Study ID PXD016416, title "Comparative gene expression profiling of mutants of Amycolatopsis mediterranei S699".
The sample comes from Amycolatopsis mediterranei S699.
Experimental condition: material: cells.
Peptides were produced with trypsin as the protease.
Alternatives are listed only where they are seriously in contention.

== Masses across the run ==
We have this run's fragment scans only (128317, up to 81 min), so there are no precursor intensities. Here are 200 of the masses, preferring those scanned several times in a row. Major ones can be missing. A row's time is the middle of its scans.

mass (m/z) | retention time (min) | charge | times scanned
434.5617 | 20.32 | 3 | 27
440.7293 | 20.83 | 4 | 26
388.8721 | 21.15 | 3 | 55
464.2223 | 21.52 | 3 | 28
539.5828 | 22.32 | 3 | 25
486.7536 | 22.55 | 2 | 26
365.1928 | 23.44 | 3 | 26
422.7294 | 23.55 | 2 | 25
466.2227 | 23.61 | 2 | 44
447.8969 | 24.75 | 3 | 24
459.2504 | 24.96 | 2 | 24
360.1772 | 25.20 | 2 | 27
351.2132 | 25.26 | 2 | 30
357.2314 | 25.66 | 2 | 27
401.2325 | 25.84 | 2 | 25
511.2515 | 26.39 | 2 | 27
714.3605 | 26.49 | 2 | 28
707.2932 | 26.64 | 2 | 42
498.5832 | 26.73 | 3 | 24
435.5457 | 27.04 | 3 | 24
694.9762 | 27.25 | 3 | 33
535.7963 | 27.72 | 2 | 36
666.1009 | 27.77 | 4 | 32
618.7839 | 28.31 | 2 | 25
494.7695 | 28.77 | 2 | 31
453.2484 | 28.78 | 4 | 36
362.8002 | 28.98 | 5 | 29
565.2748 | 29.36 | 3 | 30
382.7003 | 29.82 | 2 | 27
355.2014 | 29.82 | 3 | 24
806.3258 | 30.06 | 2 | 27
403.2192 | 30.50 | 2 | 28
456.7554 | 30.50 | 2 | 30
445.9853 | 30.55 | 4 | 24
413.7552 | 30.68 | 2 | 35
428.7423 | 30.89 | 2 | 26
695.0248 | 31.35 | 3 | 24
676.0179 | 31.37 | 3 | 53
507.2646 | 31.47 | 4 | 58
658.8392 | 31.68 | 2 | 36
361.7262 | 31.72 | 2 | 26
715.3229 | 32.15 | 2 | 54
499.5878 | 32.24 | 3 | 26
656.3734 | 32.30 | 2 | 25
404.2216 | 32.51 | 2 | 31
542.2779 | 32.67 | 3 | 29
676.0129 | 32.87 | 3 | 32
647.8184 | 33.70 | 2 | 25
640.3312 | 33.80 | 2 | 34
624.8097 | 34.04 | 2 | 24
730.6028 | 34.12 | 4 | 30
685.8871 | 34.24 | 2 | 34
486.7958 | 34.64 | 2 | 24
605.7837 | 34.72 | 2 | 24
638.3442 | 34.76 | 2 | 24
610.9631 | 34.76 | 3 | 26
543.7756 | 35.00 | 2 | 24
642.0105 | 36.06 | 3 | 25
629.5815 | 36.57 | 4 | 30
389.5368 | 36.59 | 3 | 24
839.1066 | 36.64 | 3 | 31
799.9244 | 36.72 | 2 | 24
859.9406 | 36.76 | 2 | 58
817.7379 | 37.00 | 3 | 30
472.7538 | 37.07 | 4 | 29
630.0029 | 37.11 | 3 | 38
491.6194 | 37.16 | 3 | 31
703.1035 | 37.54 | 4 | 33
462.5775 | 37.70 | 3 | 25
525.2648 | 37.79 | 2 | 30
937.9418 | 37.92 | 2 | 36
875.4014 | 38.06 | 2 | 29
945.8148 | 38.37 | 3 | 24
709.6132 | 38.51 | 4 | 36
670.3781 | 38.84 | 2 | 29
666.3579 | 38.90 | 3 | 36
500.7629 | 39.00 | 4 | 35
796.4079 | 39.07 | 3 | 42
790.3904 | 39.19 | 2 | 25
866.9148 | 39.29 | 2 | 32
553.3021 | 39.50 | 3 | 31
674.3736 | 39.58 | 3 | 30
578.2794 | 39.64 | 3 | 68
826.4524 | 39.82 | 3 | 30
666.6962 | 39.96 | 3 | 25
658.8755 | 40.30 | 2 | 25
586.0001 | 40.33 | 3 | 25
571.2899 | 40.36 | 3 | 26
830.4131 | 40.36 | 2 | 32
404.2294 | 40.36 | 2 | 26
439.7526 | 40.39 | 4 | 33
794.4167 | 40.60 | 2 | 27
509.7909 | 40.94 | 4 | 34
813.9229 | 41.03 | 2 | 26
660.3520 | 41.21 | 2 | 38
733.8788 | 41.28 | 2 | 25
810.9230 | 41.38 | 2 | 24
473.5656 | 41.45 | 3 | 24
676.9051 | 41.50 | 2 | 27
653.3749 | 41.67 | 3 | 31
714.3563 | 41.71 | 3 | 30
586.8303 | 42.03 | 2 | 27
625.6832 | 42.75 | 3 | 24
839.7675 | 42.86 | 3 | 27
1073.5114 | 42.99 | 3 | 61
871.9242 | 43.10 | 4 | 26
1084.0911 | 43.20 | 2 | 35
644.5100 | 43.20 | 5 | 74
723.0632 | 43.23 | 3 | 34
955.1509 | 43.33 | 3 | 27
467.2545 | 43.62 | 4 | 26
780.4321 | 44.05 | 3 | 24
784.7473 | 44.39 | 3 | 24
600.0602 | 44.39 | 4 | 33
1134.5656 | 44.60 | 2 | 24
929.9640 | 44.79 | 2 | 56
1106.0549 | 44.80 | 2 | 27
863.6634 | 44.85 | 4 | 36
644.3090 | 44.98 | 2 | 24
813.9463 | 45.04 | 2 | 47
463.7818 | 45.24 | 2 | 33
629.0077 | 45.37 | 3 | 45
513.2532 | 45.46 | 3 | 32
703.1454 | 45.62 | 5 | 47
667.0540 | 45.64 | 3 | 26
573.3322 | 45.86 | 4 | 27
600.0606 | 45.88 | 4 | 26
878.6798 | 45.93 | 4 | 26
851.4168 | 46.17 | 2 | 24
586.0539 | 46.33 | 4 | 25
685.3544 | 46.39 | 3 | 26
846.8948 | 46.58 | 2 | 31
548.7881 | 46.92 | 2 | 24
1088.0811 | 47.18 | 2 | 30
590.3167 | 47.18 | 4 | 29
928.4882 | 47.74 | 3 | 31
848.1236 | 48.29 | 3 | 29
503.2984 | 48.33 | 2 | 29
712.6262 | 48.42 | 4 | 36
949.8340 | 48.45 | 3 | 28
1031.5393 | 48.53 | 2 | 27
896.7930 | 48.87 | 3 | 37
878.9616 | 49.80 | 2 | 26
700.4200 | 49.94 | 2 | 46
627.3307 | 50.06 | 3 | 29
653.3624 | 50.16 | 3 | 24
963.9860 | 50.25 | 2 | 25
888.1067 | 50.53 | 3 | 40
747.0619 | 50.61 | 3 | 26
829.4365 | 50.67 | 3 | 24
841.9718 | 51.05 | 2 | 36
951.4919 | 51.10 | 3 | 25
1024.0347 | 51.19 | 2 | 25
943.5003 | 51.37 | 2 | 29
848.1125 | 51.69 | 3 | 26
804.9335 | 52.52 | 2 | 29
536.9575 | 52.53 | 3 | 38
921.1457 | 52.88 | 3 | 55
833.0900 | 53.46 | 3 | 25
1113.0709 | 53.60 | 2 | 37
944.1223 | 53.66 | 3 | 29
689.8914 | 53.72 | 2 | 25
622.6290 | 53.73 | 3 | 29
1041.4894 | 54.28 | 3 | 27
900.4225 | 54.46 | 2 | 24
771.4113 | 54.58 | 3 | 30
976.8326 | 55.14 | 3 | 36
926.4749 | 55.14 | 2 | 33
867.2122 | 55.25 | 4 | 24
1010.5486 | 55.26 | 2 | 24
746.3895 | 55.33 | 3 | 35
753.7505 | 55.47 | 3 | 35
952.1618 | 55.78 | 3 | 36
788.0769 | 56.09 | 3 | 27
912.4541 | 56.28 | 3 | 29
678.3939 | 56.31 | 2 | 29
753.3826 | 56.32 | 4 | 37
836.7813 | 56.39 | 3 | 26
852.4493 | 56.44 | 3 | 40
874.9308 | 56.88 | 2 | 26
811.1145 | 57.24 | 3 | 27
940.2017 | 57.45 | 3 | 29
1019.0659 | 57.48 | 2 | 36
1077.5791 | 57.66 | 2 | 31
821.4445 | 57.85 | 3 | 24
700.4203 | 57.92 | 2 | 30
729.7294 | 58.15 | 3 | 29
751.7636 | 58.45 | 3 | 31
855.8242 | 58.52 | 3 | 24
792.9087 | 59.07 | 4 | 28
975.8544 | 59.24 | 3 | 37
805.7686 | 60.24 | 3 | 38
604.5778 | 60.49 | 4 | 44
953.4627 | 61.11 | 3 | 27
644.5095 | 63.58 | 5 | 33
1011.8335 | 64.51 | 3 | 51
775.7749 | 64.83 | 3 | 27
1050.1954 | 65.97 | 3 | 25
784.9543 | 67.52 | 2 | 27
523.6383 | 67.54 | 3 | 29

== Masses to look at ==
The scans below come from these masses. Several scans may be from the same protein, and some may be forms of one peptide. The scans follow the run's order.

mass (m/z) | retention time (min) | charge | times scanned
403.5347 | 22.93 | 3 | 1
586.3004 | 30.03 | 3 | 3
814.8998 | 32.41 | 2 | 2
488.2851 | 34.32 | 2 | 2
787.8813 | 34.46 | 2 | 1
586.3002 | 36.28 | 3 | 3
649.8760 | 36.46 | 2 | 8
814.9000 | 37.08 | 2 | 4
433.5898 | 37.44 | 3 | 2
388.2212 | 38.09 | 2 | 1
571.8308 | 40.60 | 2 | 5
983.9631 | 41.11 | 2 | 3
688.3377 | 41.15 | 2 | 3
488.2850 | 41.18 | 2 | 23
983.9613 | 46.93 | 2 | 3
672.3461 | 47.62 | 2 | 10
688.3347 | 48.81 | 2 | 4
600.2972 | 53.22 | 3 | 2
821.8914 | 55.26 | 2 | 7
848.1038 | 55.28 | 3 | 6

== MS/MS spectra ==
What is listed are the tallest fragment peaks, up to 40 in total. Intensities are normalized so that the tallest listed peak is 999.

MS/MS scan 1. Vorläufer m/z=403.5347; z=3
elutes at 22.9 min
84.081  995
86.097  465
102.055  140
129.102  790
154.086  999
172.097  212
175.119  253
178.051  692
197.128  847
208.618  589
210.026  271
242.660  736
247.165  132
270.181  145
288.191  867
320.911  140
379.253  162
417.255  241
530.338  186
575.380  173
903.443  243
Peak identities: nothing assigned
Likeliest peptide: unassigned

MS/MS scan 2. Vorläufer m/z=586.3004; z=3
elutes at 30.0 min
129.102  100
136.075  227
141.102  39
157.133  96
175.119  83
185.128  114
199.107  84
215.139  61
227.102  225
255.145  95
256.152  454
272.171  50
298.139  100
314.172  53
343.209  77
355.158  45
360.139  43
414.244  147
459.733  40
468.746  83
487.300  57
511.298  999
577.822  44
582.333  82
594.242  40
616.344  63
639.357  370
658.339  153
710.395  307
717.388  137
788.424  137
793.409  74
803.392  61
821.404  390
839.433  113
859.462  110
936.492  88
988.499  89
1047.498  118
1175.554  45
Peak identities: {"136.075": "immonium Y", "141.102": "b3-H2O^2", "175.119": "y1", "199.107": "internal-PE-CO", "227.102": "internal-PE", "255.145": "y2-NH3", "256.152": "y5^2", "272.171": "y2", "298.139": "internal-PEA", "343.209": "y3", "355.158": "internal-PEAG", "360.139": "internal-TEE", "414.244": "y4", "459.733": "b8^2", "468.746": "y10^2", "511.298": "y5", "582.333": "y6", "639.357": "y7", "658.339": "b6", "710.395": "y8", "793.409": "a7", "803.392": "b7-H2O", "821.404": "b7", "839.433": "y9", "936.492": "y10", "1047.498": "b9", "1175.554": "b11"}
Likeliest peptide: KVATEEYPEAGAPAAPR
Estimated confidence: near certain, 99%
Other possibilities: none found
From: NADH-quinone oxidoreductase subunit I (nuoI, A0A9R0NR01)
Likely interfering peptide: LAEAATEAAVAR [z=2] - b2 185.128, b3 314.172, y5 487.300, y6 616.344, y7 717.388, y8 788.424, y9 859.462, y10 988.499

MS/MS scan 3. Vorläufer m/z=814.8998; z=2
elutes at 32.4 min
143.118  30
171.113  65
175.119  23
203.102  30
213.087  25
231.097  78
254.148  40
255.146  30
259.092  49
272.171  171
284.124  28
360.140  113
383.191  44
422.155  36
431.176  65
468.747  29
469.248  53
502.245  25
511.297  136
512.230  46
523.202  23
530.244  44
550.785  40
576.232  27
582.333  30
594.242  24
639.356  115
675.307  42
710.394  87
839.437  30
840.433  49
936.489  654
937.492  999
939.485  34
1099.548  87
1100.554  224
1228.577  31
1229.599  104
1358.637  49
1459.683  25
Compared with scan 2, this peptide measures about 128.09 Da lighter. Recurring here: that scan's y2, y5, y6, y7, y8, y9, y10 and y10^2. Shifted by that mass: that scan's b6 to 530.244 (b5 here).
Peak identities: {"143.118": "a2", "171.113": "b2", "175.119": "y1", "203.102": "internal-TE-CO", "213.087": "internal-TE-H2O", "231.097": "internal-TE", "254.148": "b3-H2O", "255.146": "y2-NH3", "259.092": "internal-EE", "272.171": "y2", "360.140": "internal-TEE", "383.191": "b4-H2O", "422.155": "internal-EEY", "431.176": "internal-ATEE", "468.747": "y10^2", "511.297": "y5", "512.230": "b5-H2O", "523.202": "internal-TEEY", "530.244": "b5", "582.333": "y6", "639.356": "y7", "710.394": "y8", "839.437": "y9", "936.489": "y10", "1099.548": "y11"}
Likeliest peptide: VATEEYPEAGAPAAPR
Estimated confidence: near certain, 99%
Other possibilities: none found
From: NADH-quinone oxidoreductase subunit I (nuoI, A0A9R0NR01)

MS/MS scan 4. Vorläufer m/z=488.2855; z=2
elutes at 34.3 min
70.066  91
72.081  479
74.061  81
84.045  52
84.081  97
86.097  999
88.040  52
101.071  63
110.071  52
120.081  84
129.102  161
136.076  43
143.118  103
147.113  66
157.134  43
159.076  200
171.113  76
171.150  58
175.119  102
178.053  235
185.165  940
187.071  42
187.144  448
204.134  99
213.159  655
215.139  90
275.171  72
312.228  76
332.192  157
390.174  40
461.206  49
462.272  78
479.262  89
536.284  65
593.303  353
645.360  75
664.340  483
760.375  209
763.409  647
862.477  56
Peak identities: {"72.081": "immonium V", "84.081": "immonium K-NH3", "86.097": "immonium L/I", "120.081": "immonium F", "129.102": "y1-H2O", "143.118": "internal-VA-CO", "147.113": "y1", "171.113": "internal-VA", "185.165": "a2", "204.134": "y2", "213.159": "b2", "275.171": "y3", "312.228": "b3", "332.192": "y4", "479.262": "y5", "536.284": "y6", "593.303": "y7", "664.340": "y8", "763.409": "y9", "862.477": "y10"}
Likeliest peptide: IVVAGGFGAGK
Estimated confidence: near certain, 99%
Other possibilities: none found
From: ATP/GTP-binding protein (RAM_12680, A0A9R0NUU7)

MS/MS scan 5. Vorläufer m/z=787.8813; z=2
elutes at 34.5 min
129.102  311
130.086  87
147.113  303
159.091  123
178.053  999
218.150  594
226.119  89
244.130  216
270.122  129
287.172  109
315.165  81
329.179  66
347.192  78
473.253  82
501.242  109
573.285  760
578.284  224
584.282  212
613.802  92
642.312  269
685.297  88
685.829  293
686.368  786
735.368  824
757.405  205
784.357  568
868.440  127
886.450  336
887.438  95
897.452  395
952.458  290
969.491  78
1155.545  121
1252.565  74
Peak identities: nothing assigned
Likeliest peptide: no reliable match

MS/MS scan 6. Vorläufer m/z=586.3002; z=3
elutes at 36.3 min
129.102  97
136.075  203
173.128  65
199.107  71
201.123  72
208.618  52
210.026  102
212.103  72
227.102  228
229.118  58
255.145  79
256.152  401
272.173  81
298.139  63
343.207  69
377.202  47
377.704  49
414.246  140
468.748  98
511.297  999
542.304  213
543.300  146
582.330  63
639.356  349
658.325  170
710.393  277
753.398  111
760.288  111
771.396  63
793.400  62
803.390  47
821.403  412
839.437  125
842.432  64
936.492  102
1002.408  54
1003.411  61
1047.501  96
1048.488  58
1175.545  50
The same precursor as scan 2, but 6 min later. Shared peaks include scan 2's y5, y5^2, y6, y7, y8, y9, y10 and y10^2.
Peak identities: {"136.075": "immonium Y", "199.107": "internal-PE-CO", "227.102": "internal-PE", "255.145": "y2-NH3", "256.152": "y5^2", "272.173": "y2", "298.139": "internal-PEA", "343.207": "y3", "414.246": "y4", "468.748": "y10^2", "511.297": "y5", "582.330": "y6", "639.356": "y7", "710.393": "y8", "803.390": "b7-H2O", "821.403": "b7", "839.437": "y9", "936.492": "y10", "1047.501": "b9", "1175.545": "b11"}
Likeliest peptide: KVATEEYPEAGAPAAPR
Estimated confidence: near certain, 99%
Other possibilities: none found
From: NADH-quinone oxidoreductase subunit I (nuoI, A0A9R0NR01)

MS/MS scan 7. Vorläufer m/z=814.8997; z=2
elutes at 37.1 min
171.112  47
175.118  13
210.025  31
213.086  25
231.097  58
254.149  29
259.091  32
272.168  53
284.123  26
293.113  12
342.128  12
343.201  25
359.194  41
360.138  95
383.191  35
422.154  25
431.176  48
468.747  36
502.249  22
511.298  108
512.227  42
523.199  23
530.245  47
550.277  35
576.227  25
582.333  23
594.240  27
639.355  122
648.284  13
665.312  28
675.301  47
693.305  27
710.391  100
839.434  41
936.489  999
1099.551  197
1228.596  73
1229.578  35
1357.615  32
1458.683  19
Same precursor as scan 3, but 5 min later. Recurring here: scan 3's y5, y6, y7, y8, y9, y10, y10^2 and y11.
Peak identities: {"171.112": "b2", "175.118": "y1", "213.086": "internal-TE-H2O", "231.097": "internal-TE", "254.149": "b3-H2O", "259.091": "internal-EE", "272.168": "y2", "293.113": "internal-EY", "342.128": "internal-TEE-H2O", "360.138": "internal-TEE", "383.191": "b4-H2O", "422.154": "internal-EEY", "431.176": "internal-ATEE", "468.747": "y10^2", "502.249": "a5", "511.298": "y5", "512.227": "b5-H2O", "523.199": "internal-TEEY", "530.245": "b5", "550.277": "y11^2", "582.333": "y6", "639.355": "y7", "665.312": "a6", "675.301": "b6-H2O", "693.305": "b6", "710.391": "y8", "839.434": "y9", "936.489": "y10", "1099.551": "y11", "1228.596": "y12", "1357.615": "b14", "1458.683": "y14"}
Likeliest peptide: VATEEYPEAGAPAAPR
Estimated confidence: near certain, 99%
Other possibilities: none found
From: NADH-quinone oxidoreductase subunit I (nuoI, A0A9R0NR01)

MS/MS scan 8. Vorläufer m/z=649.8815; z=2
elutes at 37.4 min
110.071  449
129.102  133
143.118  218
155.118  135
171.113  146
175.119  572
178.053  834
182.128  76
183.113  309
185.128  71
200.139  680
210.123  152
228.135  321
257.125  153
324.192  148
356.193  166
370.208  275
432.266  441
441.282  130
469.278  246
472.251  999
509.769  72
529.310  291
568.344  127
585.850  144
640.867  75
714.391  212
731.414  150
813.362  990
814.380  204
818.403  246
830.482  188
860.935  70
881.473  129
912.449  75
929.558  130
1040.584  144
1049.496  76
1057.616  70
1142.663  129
Peak identities: {"175.119": "y1", "228.135": "internal-GAV", "370.208": "b5", "432.266": "y3", "441.282": "a6", "469.278": "b6", "529.310": "y10^2", "568.344": "b7", "585.850": "y11^2", "714.391": "y6-NH3", "731.414": "y6", "830.482": "y7", "929.558": "y8", "1040.584": "y10-NH3", "1057.616": "y10"}
Likeliest peptide: GAIGAVVLADTRR
Estimated confidence: likely, 65%
Other possibilities: GALGAVVLADTRR (long shot, 35%)
I/L variants: identical fragment masses.
From: ATP/GTP-binding protein (RAM_12680, A0A9R0NUU7)

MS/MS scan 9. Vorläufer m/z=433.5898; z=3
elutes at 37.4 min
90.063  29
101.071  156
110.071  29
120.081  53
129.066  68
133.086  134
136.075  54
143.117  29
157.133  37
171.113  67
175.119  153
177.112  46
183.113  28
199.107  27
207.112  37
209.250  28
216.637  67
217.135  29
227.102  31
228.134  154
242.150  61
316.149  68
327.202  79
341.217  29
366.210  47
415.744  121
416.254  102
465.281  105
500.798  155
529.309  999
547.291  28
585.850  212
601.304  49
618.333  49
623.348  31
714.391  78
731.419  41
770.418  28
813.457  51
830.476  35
Peak identities: {"101.071": "a2", "129.066": "b2", "143.117": "internal-IG-CO", "171.113": "internal-IG", "175.119": "y1", "216.637": "y3^2", "228.134": "internal-GAV", "242.150": "b3", "327.202": "internal-GAVV", "341.217": "internal-IGAV", "366.210": "y6^2", "415.744": "y7^2", "465.281": "y8^2", "500.798": "y9^2", "529.309": "y10^2", "547.291": "y4", "585.850": "y11^2", "601.304": "y5-NH3", "618.333": "y5", "714.391": "y6-NH3", "731.419": "y6", "813.457": "y7-NH3", "830.476": "y7"}
Likeliest peptide: GAIGAVVLADTRR
Estimated confidence: likely, 65%
Other possibilities: GALGAVVLADTRR (long shot, 35%)
I/L variants: identical fragment masses.
From: ATP/GTP-binding protein (RAM_12680, A0A9R0NUU7)

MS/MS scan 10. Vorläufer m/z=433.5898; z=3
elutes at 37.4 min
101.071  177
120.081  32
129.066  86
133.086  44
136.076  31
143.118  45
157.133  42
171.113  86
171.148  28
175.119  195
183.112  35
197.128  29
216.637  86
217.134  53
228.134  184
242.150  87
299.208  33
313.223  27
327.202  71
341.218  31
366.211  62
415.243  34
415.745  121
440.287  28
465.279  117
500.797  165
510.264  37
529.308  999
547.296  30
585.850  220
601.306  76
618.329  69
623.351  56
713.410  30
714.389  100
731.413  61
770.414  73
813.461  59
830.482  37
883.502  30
Peak identities: {"101.071": "a2", "129.066": "b2", "143.118": "internal-IG-CO", "171.113": "internal-IG", "175.119": "y1", "216.637": "y3^2", "228.134": "internal-GAV", "242.150": "b3", "327.202": "internal-GAVV", "341.218": "internal-IGAV", "366.211": "y6^2", "415.243": "y3-NH3", "415.745": "y7^2", "465.279": "y8^2", "500.797": "y9^2", "529.308": "y10^2", "547.296": "y4", "585.850": "y11^2", "601.306": "y5-NH3", "618.329": "y5", "713.410": "y6-H2O", "714.389": "y6-NH3", "731.413": "y6", "813.461": "y7-NH3", "830.482": "y7"}
Likeliest peptide: GAIGAVVLADTRR
Estimated confidence: likely, 65%
Other possibilities: GALGAVVLADTRR (long shot, 35%)
I/L variants: identical fragment masses.
From: ATP/GTP-binding protein (RAM_12680, A0A9R0NUU7)

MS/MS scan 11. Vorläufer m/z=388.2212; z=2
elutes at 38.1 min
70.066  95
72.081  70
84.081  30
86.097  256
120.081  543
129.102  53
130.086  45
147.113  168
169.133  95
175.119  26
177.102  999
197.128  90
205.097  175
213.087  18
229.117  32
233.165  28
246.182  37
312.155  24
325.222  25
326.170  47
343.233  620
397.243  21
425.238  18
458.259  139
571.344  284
Peak identities: {"70.066": "immonium P", "72.081": "immonium V", "84.081": "immonium K-NH3", "86.097": "immonium L/I", "120.081": "immonium F", "129.102": "y1-H2O", "130.086": "y1-NH3", "147.113": "y1", "169.133": "internal-PV-CO", "177.102": "a2", "197.128": "internal-PV", "205.097": "b2", "213.087": "internal-DP", "229.117": "internal-LD", "246.182": "y2", "312.155": "internal-DPV", "325.222": "y3-H2O", "326.170": "internal-LDP", "343.233": "y3", "425.238": "internal-LDPV", "458.259": "y4", "571.344": "y5"}
Likeliest peptide: GFLDPVK
Estimated confidence: near certain, 99%
Other possibilities: none found
From: NADH-quinone oxidoreductase subunit I (nuoI, A0A9R0NR01)

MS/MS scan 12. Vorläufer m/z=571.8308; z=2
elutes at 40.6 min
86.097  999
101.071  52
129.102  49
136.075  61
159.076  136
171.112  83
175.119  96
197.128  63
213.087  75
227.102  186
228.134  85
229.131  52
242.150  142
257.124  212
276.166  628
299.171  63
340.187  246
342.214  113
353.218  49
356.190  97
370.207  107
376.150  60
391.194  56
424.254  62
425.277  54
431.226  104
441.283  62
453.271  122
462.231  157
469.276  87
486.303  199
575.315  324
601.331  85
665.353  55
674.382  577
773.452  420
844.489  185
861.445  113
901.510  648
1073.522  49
Peak identities: {"86.097": "immonium L/I", "101.071": "a2", "171.112": "internal-IG", "175.119": "y1", "228.134": "internal-GAV", "242.150": "b3", "276.166": "y2", "299.171": "b4", "342.214": "a5", "370.207": "b5", "391.194": "y3", "441.283": "a6", "462.231": "y4", "469.276": "b6", "575.315": "y5", "674.382": "y6", "773.452": "y7", "844.489": "y8", "901.510": "y9"}
Likeliest peptide: GAIGAVVLADTR
Estimated confidence: likely, 65%
Other possibilities: GALGAVVLADTR (long shot, 35%)
I/L variants: identical fragment masses.
From: ATP/GTP-binding protein (RAM_12680, A0A9R0NUU7)
Likely interfering peptide: DAPEIIPDPYDPNKK [z=3] - y4 486.303, y5 601.331, y7 861.445, y9 1073.522

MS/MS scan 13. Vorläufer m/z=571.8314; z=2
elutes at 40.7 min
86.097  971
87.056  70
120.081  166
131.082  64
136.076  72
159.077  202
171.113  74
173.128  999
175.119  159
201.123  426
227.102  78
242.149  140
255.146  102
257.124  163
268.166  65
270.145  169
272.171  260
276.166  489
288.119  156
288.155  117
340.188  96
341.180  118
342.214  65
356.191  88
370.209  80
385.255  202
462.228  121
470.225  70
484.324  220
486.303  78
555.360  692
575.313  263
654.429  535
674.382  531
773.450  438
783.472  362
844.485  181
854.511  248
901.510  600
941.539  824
Peak identities: {"86.097": "immonium L/I", "175.119": "y1", "242.149": "b3", "276.166": "y2", "288.119": "internal-ADT", "342.214": "a5", "370.209": "b5", "462.228": "y4", "575.313": "y5", "674.382": "y6", "773.450": "y7", "844.485": "y8", "901.510": "y9"}
Likeliest peptide: GAIGAVVLADTR
Estimated confidence: likely, 65%
Other possibilities: GALGAVVLADTR (long shot, 35%)
I/L variants: identical fragment masses.
From: ATP/GTP-binding protein (RAM_12680, A0A9R0NUU7)
Likely interfering peptide: SLSAEVAVIPR [z=2] - b2 201.123, y2 272.171, b3 288.155, y3 385.255, y4 484.324, y5 555.360, y6 654.429, y7 783.472, y8 854.511, y9 941.539

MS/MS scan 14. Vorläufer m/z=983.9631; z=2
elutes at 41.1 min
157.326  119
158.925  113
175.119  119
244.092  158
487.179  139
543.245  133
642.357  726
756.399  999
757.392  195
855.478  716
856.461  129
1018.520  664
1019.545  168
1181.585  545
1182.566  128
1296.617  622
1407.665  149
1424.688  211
Peak identities: {"175.119": "y1", "244.092": "internal-EN", "487.179": "internal-NEQD", "543.245": "b5", "642.357": "y6", "756.399": "y7", "855.478": "y8", "1018.520": "y9", "1181.585": "y10", "1296.617": "y11", "1407.665": "y12-NH3", "1424.688": "y12"}
Likeliest peptide: LGENEQDYYVNGPELAR
Estimated confidence: near certain, 99%
Other possibilities: none found
From: NADH-quinone oxidoreductase subunit I (nuoI, A0A9R0NR01)

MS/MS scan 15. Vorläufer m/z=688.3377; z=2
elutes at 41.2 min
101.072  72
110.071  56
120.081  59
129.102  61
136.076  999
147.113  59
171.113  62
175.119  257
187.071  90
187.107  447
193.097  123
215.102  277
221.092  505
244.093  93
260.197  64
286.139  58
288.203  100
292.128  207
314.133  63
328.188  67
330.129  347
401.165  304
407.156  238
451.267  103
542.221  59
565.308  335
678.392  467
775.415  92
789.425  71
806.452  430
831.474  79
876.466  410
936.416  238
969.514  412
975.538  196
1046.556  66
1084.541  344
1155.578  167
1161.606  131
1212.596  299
Peak identities: {"101.072": "immonium Q", "136.076": "immonium Y", "175.119": "y1", "187.071": "internal-AD", "193.097": "a2", "221.092": "b2", "244.093": "internal-GAD", "288.203": "y2", "292.128": "b3", "407.156": "b4", "451.267": "y3", "565.308": "y4", "678.392": "y5", "789.425": "y6-NH3", "806.452": "y6", "969.514": "y7", "1084.541": "y8", "1155.578": "y9", "1212.596": "y10"}
Likeliest peptide: YGADYQINYLR
Estimated confidence: near certain, 99%
Other possibilities: none found
From: NADH-quinone oxidoreductase subunit I (nuoI, A0A9R0NR01)
Likely interfering peptide: DVDAVTTDDAILK [z=2] - y1 147.113, b2 215.102, y2 260.197, b3 330.129, b4 401.165, y7 775.415, y8 876.466, y9 975.538, y11 1161.606

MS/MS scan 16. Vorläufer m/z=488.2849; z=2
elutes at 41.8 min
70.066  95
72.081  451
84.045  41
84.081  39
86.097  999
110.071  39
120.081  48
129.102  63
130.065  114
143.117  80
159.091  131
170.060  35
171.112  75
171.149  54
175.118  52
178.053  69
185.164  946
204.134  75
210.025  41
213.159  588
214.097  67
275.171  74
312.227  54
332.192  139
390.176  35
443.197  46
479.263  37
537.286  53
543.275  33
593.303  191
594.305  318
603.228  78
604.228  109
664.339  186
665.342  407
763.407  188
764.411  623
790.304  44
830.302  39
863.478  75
The same precursor as scan 4, but 7 min later. Recurring here: that scan's b3, y2, y3, y4, y5, y7, y8 and y9.
Peak identities: {"72.081": "immonium V", "84.081": "immonium K-NH3", "86.097": "immonium L/I", "120.081": "immonium F", "129.102": "y1-H2O", "143.117": "internal-VA-CO", "171.112": "internal-VA", "185.164": "a2", "204.134": "y2", "213.159": "b2", "275.171": "y3", "312.227": "b3", "332.192": "y4", "479.263": "y5", "593.303": "y7", "664.339": "y8", "763.407": "y9"}
Likeliest peptide: IVVAGGFGAGK
Estimated confidence: near certain, 99%
Other possibilities: none found
From: ATP/GTP-binding protein (RAM_12680, A0A9R0NUU7)

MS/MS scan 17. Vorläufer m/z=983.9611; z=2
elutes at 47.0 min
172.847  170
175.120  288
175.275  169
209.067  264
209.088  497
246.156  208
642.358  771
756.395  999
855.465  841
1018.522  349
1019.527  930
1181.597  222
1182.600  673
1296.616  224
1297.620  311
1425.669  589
The same precursor as scan 14, but 6 min later. The peaks in common include scan 14's y1, y6, y7, y8, y9, y10 and y11.
Peak identities: {"175.120": "y1", "246.156": "y2", "642.358": "y6", "756.395": "y7", "855.465": "y8", "1018.522": "y9", "1181.597": "y10", "1296.616": "y11", "1297.620": "y11 13C"}
Likeliest peptide: LGENEQDYYVNGPELAR
Estimated confidence: near certain, 98%
Other possibilities: none found
From: NADH-quinone oxidoreductase subunit I (nuoI, A0A9R0NR01)

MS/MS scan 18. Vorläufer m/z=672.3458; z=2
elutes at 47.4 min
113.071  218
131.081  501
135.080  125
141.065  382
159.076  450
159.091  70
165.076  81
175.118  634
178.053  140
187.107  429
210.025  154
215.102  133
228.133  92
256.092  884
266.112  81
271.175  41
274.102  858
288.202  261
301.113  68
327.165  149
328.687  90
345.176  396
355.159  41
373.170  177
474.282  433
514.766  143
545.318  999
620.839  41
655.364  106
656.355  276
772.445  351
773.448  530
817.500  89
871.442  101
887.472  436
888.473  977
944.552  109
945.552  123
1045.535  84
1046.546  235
Peak identities: nothing assigned
Likeliest peptide: unidentified

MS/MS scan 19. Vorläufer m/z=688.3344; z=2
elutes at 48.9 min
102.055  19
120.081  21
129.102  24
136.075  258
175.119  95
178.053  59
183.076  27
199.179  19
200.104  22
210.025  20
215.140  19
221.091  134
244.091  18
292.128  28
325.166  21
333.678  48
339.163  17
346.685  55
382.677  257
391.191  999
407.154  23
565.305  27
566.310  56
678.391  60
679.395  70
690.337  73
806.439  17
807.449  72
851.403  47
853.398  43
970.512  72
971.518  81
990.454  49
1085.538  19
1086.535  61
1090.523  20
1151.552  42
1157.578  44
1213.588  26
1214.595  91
Same precursor as scan 15, but 8 min later. Shared peaks include scan 15's b2, b3, b4, y1, y4 and y5.
Peak identities: {"136.075": "immonium Y", "175.119": "y1", "221.091": "b2", "244.091": "internal-GAD", "292.128": "b3", "407.154": "b4", "565.305": "y4", "678.391": "y5"}
Likeliest peptide: YGADYQINYLR
Estimated confidence: near certain, 99%
Other possibilities: none found
From: NADH-quinone oxidoreductase subunit I (nuoI, A0A9R0NR01)

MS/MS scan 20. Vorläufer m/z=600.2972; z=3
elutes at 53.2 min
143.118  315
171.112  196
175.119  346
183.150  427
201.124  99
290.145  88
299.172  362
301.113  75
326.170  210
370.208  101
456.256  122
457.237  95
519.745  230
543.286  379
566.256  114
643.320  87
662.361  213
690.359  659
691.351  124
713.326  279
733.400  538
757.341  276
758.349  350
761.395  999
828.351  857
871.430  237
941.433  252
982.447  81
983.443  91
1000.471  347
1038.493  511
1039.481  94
Peak identities: {"175.119": "y1", "290.145": "y2", "326.170": "internal-PID", "456.256": "b4", "519.745": "y8^2", "543.286": "b5", "566.256": "y4", "662.361": "a6", "690.359": "b6", "713.326": "y5", "733.400": "a7", "761.395": "b7", "828.351": "y6", "941.433": "y7", "1038.493": "y8"}
Likeliest peptide: RLADSFAPIDFFEDR
Estimated confidence: near certain, 99%
Other possibilities: none found
From: ATP/GTP-binding protein (RAM_12680, A0A9R0NUU7)

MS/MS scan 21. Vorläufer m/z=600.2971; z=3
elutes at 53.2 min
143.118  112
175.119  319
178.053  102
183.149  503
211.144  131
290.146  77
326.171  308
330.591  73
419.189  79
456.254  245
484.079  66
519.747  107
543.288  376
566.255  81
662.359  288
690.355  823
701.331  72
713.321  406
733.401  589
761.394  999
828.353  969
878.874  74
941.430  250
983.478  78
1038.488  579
The same precursor as scan 20 and at about the same time. The peaks in common include scan 20's y1, y2, y4, y5, y6, y7, y8 and y8^2.
Peak identities: {"175.119": "y1", "183.149": "internal-PI-CO", "211.144": "internal-PI", "290.146": "y2", "326.171": "internal-PID", "419.189": "y3", "456.254": "b4", "519.747": "y8^2", "543.288": "b5", "566.255": "y4", "662.359": "a6", "690.355": "b6", "713.321": "y5", "733.401": "a7", "761.394": "b7", "828.353": "y6", "941.430": "y7", "1038.488": "y8"}
Likeliest peptide: RLADSFAPIDFFEDR
Estimated confidence: near certain, 99%
Other possibilities: none found
From: ATP/GTP-binding protein (RAM_12680, A0A9R0NUU7)

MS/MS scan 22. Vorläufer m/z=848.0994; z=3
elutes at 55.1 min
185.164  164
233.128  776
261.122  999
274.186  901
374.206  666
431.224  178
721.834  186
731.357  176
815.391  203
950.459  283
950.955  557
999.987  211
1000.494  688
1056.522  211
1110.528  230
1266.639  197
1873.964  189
Peak identities: {"274.186": "y2", "374.206": "internal-LPY", "431.224": "b4", "731.357": "y6", "815.391": "y14^2", "950.459": "y17^2", "950.955": "y17^2 13C", "999.987": "y18^2", "1056.522": "y19^2", "1110.528": "y9", "1266.639": "y11"}
Likeliest peptide: GLPYIVGVNTFDGVLEHDINDVR
Estimated confidence: very likely, 90%
Other possibilities: none found
From: ATP/GTP-binding protein (RAM_12680, A0A9R0NUU7)

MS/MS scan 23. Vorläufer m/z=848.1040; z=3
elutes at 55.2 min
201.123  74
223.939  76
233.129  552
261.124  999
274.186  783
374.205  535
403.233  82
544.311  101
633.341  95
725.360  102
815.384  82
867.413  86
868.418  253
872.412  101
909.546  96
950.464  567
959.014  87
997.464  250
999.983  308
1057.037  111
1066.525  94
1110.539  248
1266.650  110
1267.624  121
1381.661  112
The same precursor as scan 22 and at about the same time. The peaks in common include that scan's y2, y9, y11, y14^2, y17^2 and y18^2.
Peak identities: {"233.129": "internal-PY-CO", "261.124": "internal-PY", "274.186": "y2", "374.205": "internal-LPY", "544.311": "b5", "815.384": "y14^2", "868.418": "y7", "872.412": "y15^2", "950.464": "y17^2", "997.464": "y8", "999.983": "y18^2", "1110.539": "y9", "1266.650": "y11", "1381.661": "y12"}
Likeliest peptide: GLPYIVGVNTFDGVLEHDINDVR
Estimated confidence: very likely, 90%
Other possibilities: none found
From: ATP/GTP-binding protein (RAM_12680, A0A9R0NUU7)

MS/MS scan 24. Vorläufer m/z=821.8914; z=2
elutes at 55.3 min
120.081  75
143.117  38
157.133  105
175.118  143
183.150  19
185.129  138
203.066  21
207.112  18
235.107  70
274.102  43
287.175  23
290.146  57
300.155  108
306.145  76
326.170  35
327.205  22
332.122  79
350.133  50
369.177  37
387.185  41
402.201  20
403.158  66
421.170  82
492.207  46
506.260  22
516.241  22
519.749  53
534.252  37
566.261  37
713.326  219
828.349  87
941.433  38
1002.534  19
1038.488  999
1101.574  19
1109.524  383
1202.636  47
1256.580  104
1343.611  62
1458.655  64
Relative to scan 21, the neutral mass is about 156.10 Da lighter. The peaks in common include that scan's y1, y2, y4, y5, y6, y7, y8 and y8^2. Shifted by that mass: scan 21's b4 to 300.155 (b3 here), b5 to 387.185 (b4 here), b6 to 534.252 (b5 here).
Peak identities: {"120.081": "immonium F", "157.133": "a2", "175.118": "y1", "185.129": "b2", "203.066": "internal-DS", "207.112": "internal-SF-CO", "235.107": "internal-SF", "274.102": "internal-ADS", "290.146": "y2", "300.155": "b3", "306.145": "internal-SFA", "326.170": "internal-PID", "332.122": "internal-DSF-H2O", "350.133": "internal-DSF", "369.177": "b4-H2O", "387.185": "b4", "421.170": "internal-ADSF", "506.260": "a5", "516.241": "b5-H2O", "519.749": "y8^2", "534.252": "b5", "566.261": "y4", "713.326": "y5", "828.349": "y6", "941.433": "y7", "1038.488": "y8", "1109.524": "y9", "1256.580": "y10", "1343.611": "y11", "1458.655": "y12"}
Likeliest peptide: LADSFAPIDFFEDR
Estimated confidence: near certain, 99%
Other possibilities: none found
From: ATP/GTP-binding protein (RAM_12680, A0A9R0NUU7)

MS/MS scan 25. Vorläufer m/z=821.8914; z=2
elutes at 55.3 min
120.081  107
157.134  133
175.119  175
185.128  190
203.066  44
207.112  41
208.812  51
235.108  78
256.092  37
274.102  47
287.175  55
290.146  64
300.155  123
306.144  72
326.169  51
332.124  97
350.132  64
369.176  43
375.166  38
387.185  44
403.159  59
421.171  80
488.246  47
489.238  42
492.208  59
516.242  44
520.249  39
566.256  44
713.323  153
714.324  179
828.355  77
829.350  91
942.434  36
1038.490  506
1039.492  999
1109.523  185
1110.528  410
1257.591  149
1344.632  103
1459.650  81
The same precursor as scan 24 and at about the same time. The peaks in common include that scan's b4, y1, y2, y4, y5, y6, y8 and y9.
Peak identities: {"120.081": "immonium F", "157.134": "a2", "175.119": "y1", "185.128": "b2", "256.092": "internal-ADS-H2O", "274.102": "internal-ADS", "290.146": "y2", "300.155": "b3", "306.144": "internal-SFA", "326.169": "internal-PID", "332.124": "internal-DSF-H2O", "350.132": "internal-DSF", "369.176": "b4-H2O", "387.185": "b4", "421.171": "internal-ADSF", "516.242": "b5-H2O", "566.256": "y4", "713.323": "y5", "828.355": "y6", "1038.490": "y8", "1109.523": "y9"}
Likeliest peptide: LADSFAPIDFFEDR
Estimated confidence: near certain, 99%
Other possibilities: none found
From: ATP/GTP-binding protein (RAM_12680, A0A9R0NUU7)

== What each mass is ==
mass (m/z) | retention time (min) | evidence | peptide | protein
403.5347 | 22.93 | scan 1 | unlabelled | -
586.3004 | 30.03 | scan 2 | KVATEEYPEAGAPAAPR | nuoI
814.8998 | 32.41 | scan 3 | VATEEYPEAGAPAAPR | nuoI
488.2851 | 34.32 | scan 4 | IVVAGGFGAGK | ATP/GTP-binding protein (A0A9R0NUU7)
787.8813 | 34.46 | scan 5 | unlabelled | -
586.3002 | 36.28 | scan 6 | KVATEEYPEAGAPAAPR | nuoI
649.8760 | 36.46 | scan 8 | GAIGAVVLADTRR (I or L uncertain) | ATP/GTP-binding protein (A0A9R0NUU7)
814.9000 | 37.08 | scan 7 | VATEEYPEAGAPAAPR | nuoI
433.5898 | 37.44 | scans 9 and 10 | GAIGAVVLADTRR (I or L uncertain) | ATP/GTP-binding protein (A0A9R0NUU7)
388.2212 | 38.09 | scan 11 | GFLDPVK | nuoI
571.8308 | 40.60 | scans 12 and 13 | GAIGAVVLADTR (I or L uncertain) | ATP/GTP-binding protein (A0A9R0NUU7)
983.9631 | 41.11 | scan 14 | LGENEQDYYVNGPELAR | nuoI
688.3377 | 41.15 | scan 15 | YGADYQINYLR | nuoI
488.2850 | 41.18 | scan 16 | IVVAGGFGAGK | ATP/GTP-binding protein (A0A9R0NUU7)
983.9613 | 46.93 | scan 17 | LGENEQDYYVNGPELAR | nuoI
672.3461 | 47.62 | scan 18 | unlabelled | -
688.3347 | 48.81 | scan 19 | YGADYQINYLR | nuoI
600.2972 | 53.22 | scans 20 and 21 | RLADSFAPIDFFEDR | ATP/GTP-binding protein (A0A9R0NUU7)
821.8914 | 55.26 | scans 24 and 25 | LADSFAPIDFFEDR | ATP/GTP-binding protein (A0A9R0NUU7)
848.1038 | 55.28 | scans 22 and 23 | GLPYIVGVNTFDGVLEHDINDVR | ATP/GTP-binding protein (A0A9R0NUU7)

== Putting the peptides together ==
- Scans 2, 3, 6, 7, 11, 14, 15, 17 and 19: 5 peptides of NADH-quinone oxidoreductase subunit I (nuoI, A0A9R0NR01). These scans cover residues 2-8, 20-36, 87-97 and 153-169 of its 174 residues.
- Scans 4, 8, 9, 10, 12, 13, 16, 20, 21, 22, 23, 24 and 25: 6 peptides of ATP/GTP-binding protein (RAM_12680, A0A9R0NUU7). These scans cover residues 6-16 and 92-141 of its 187 residues.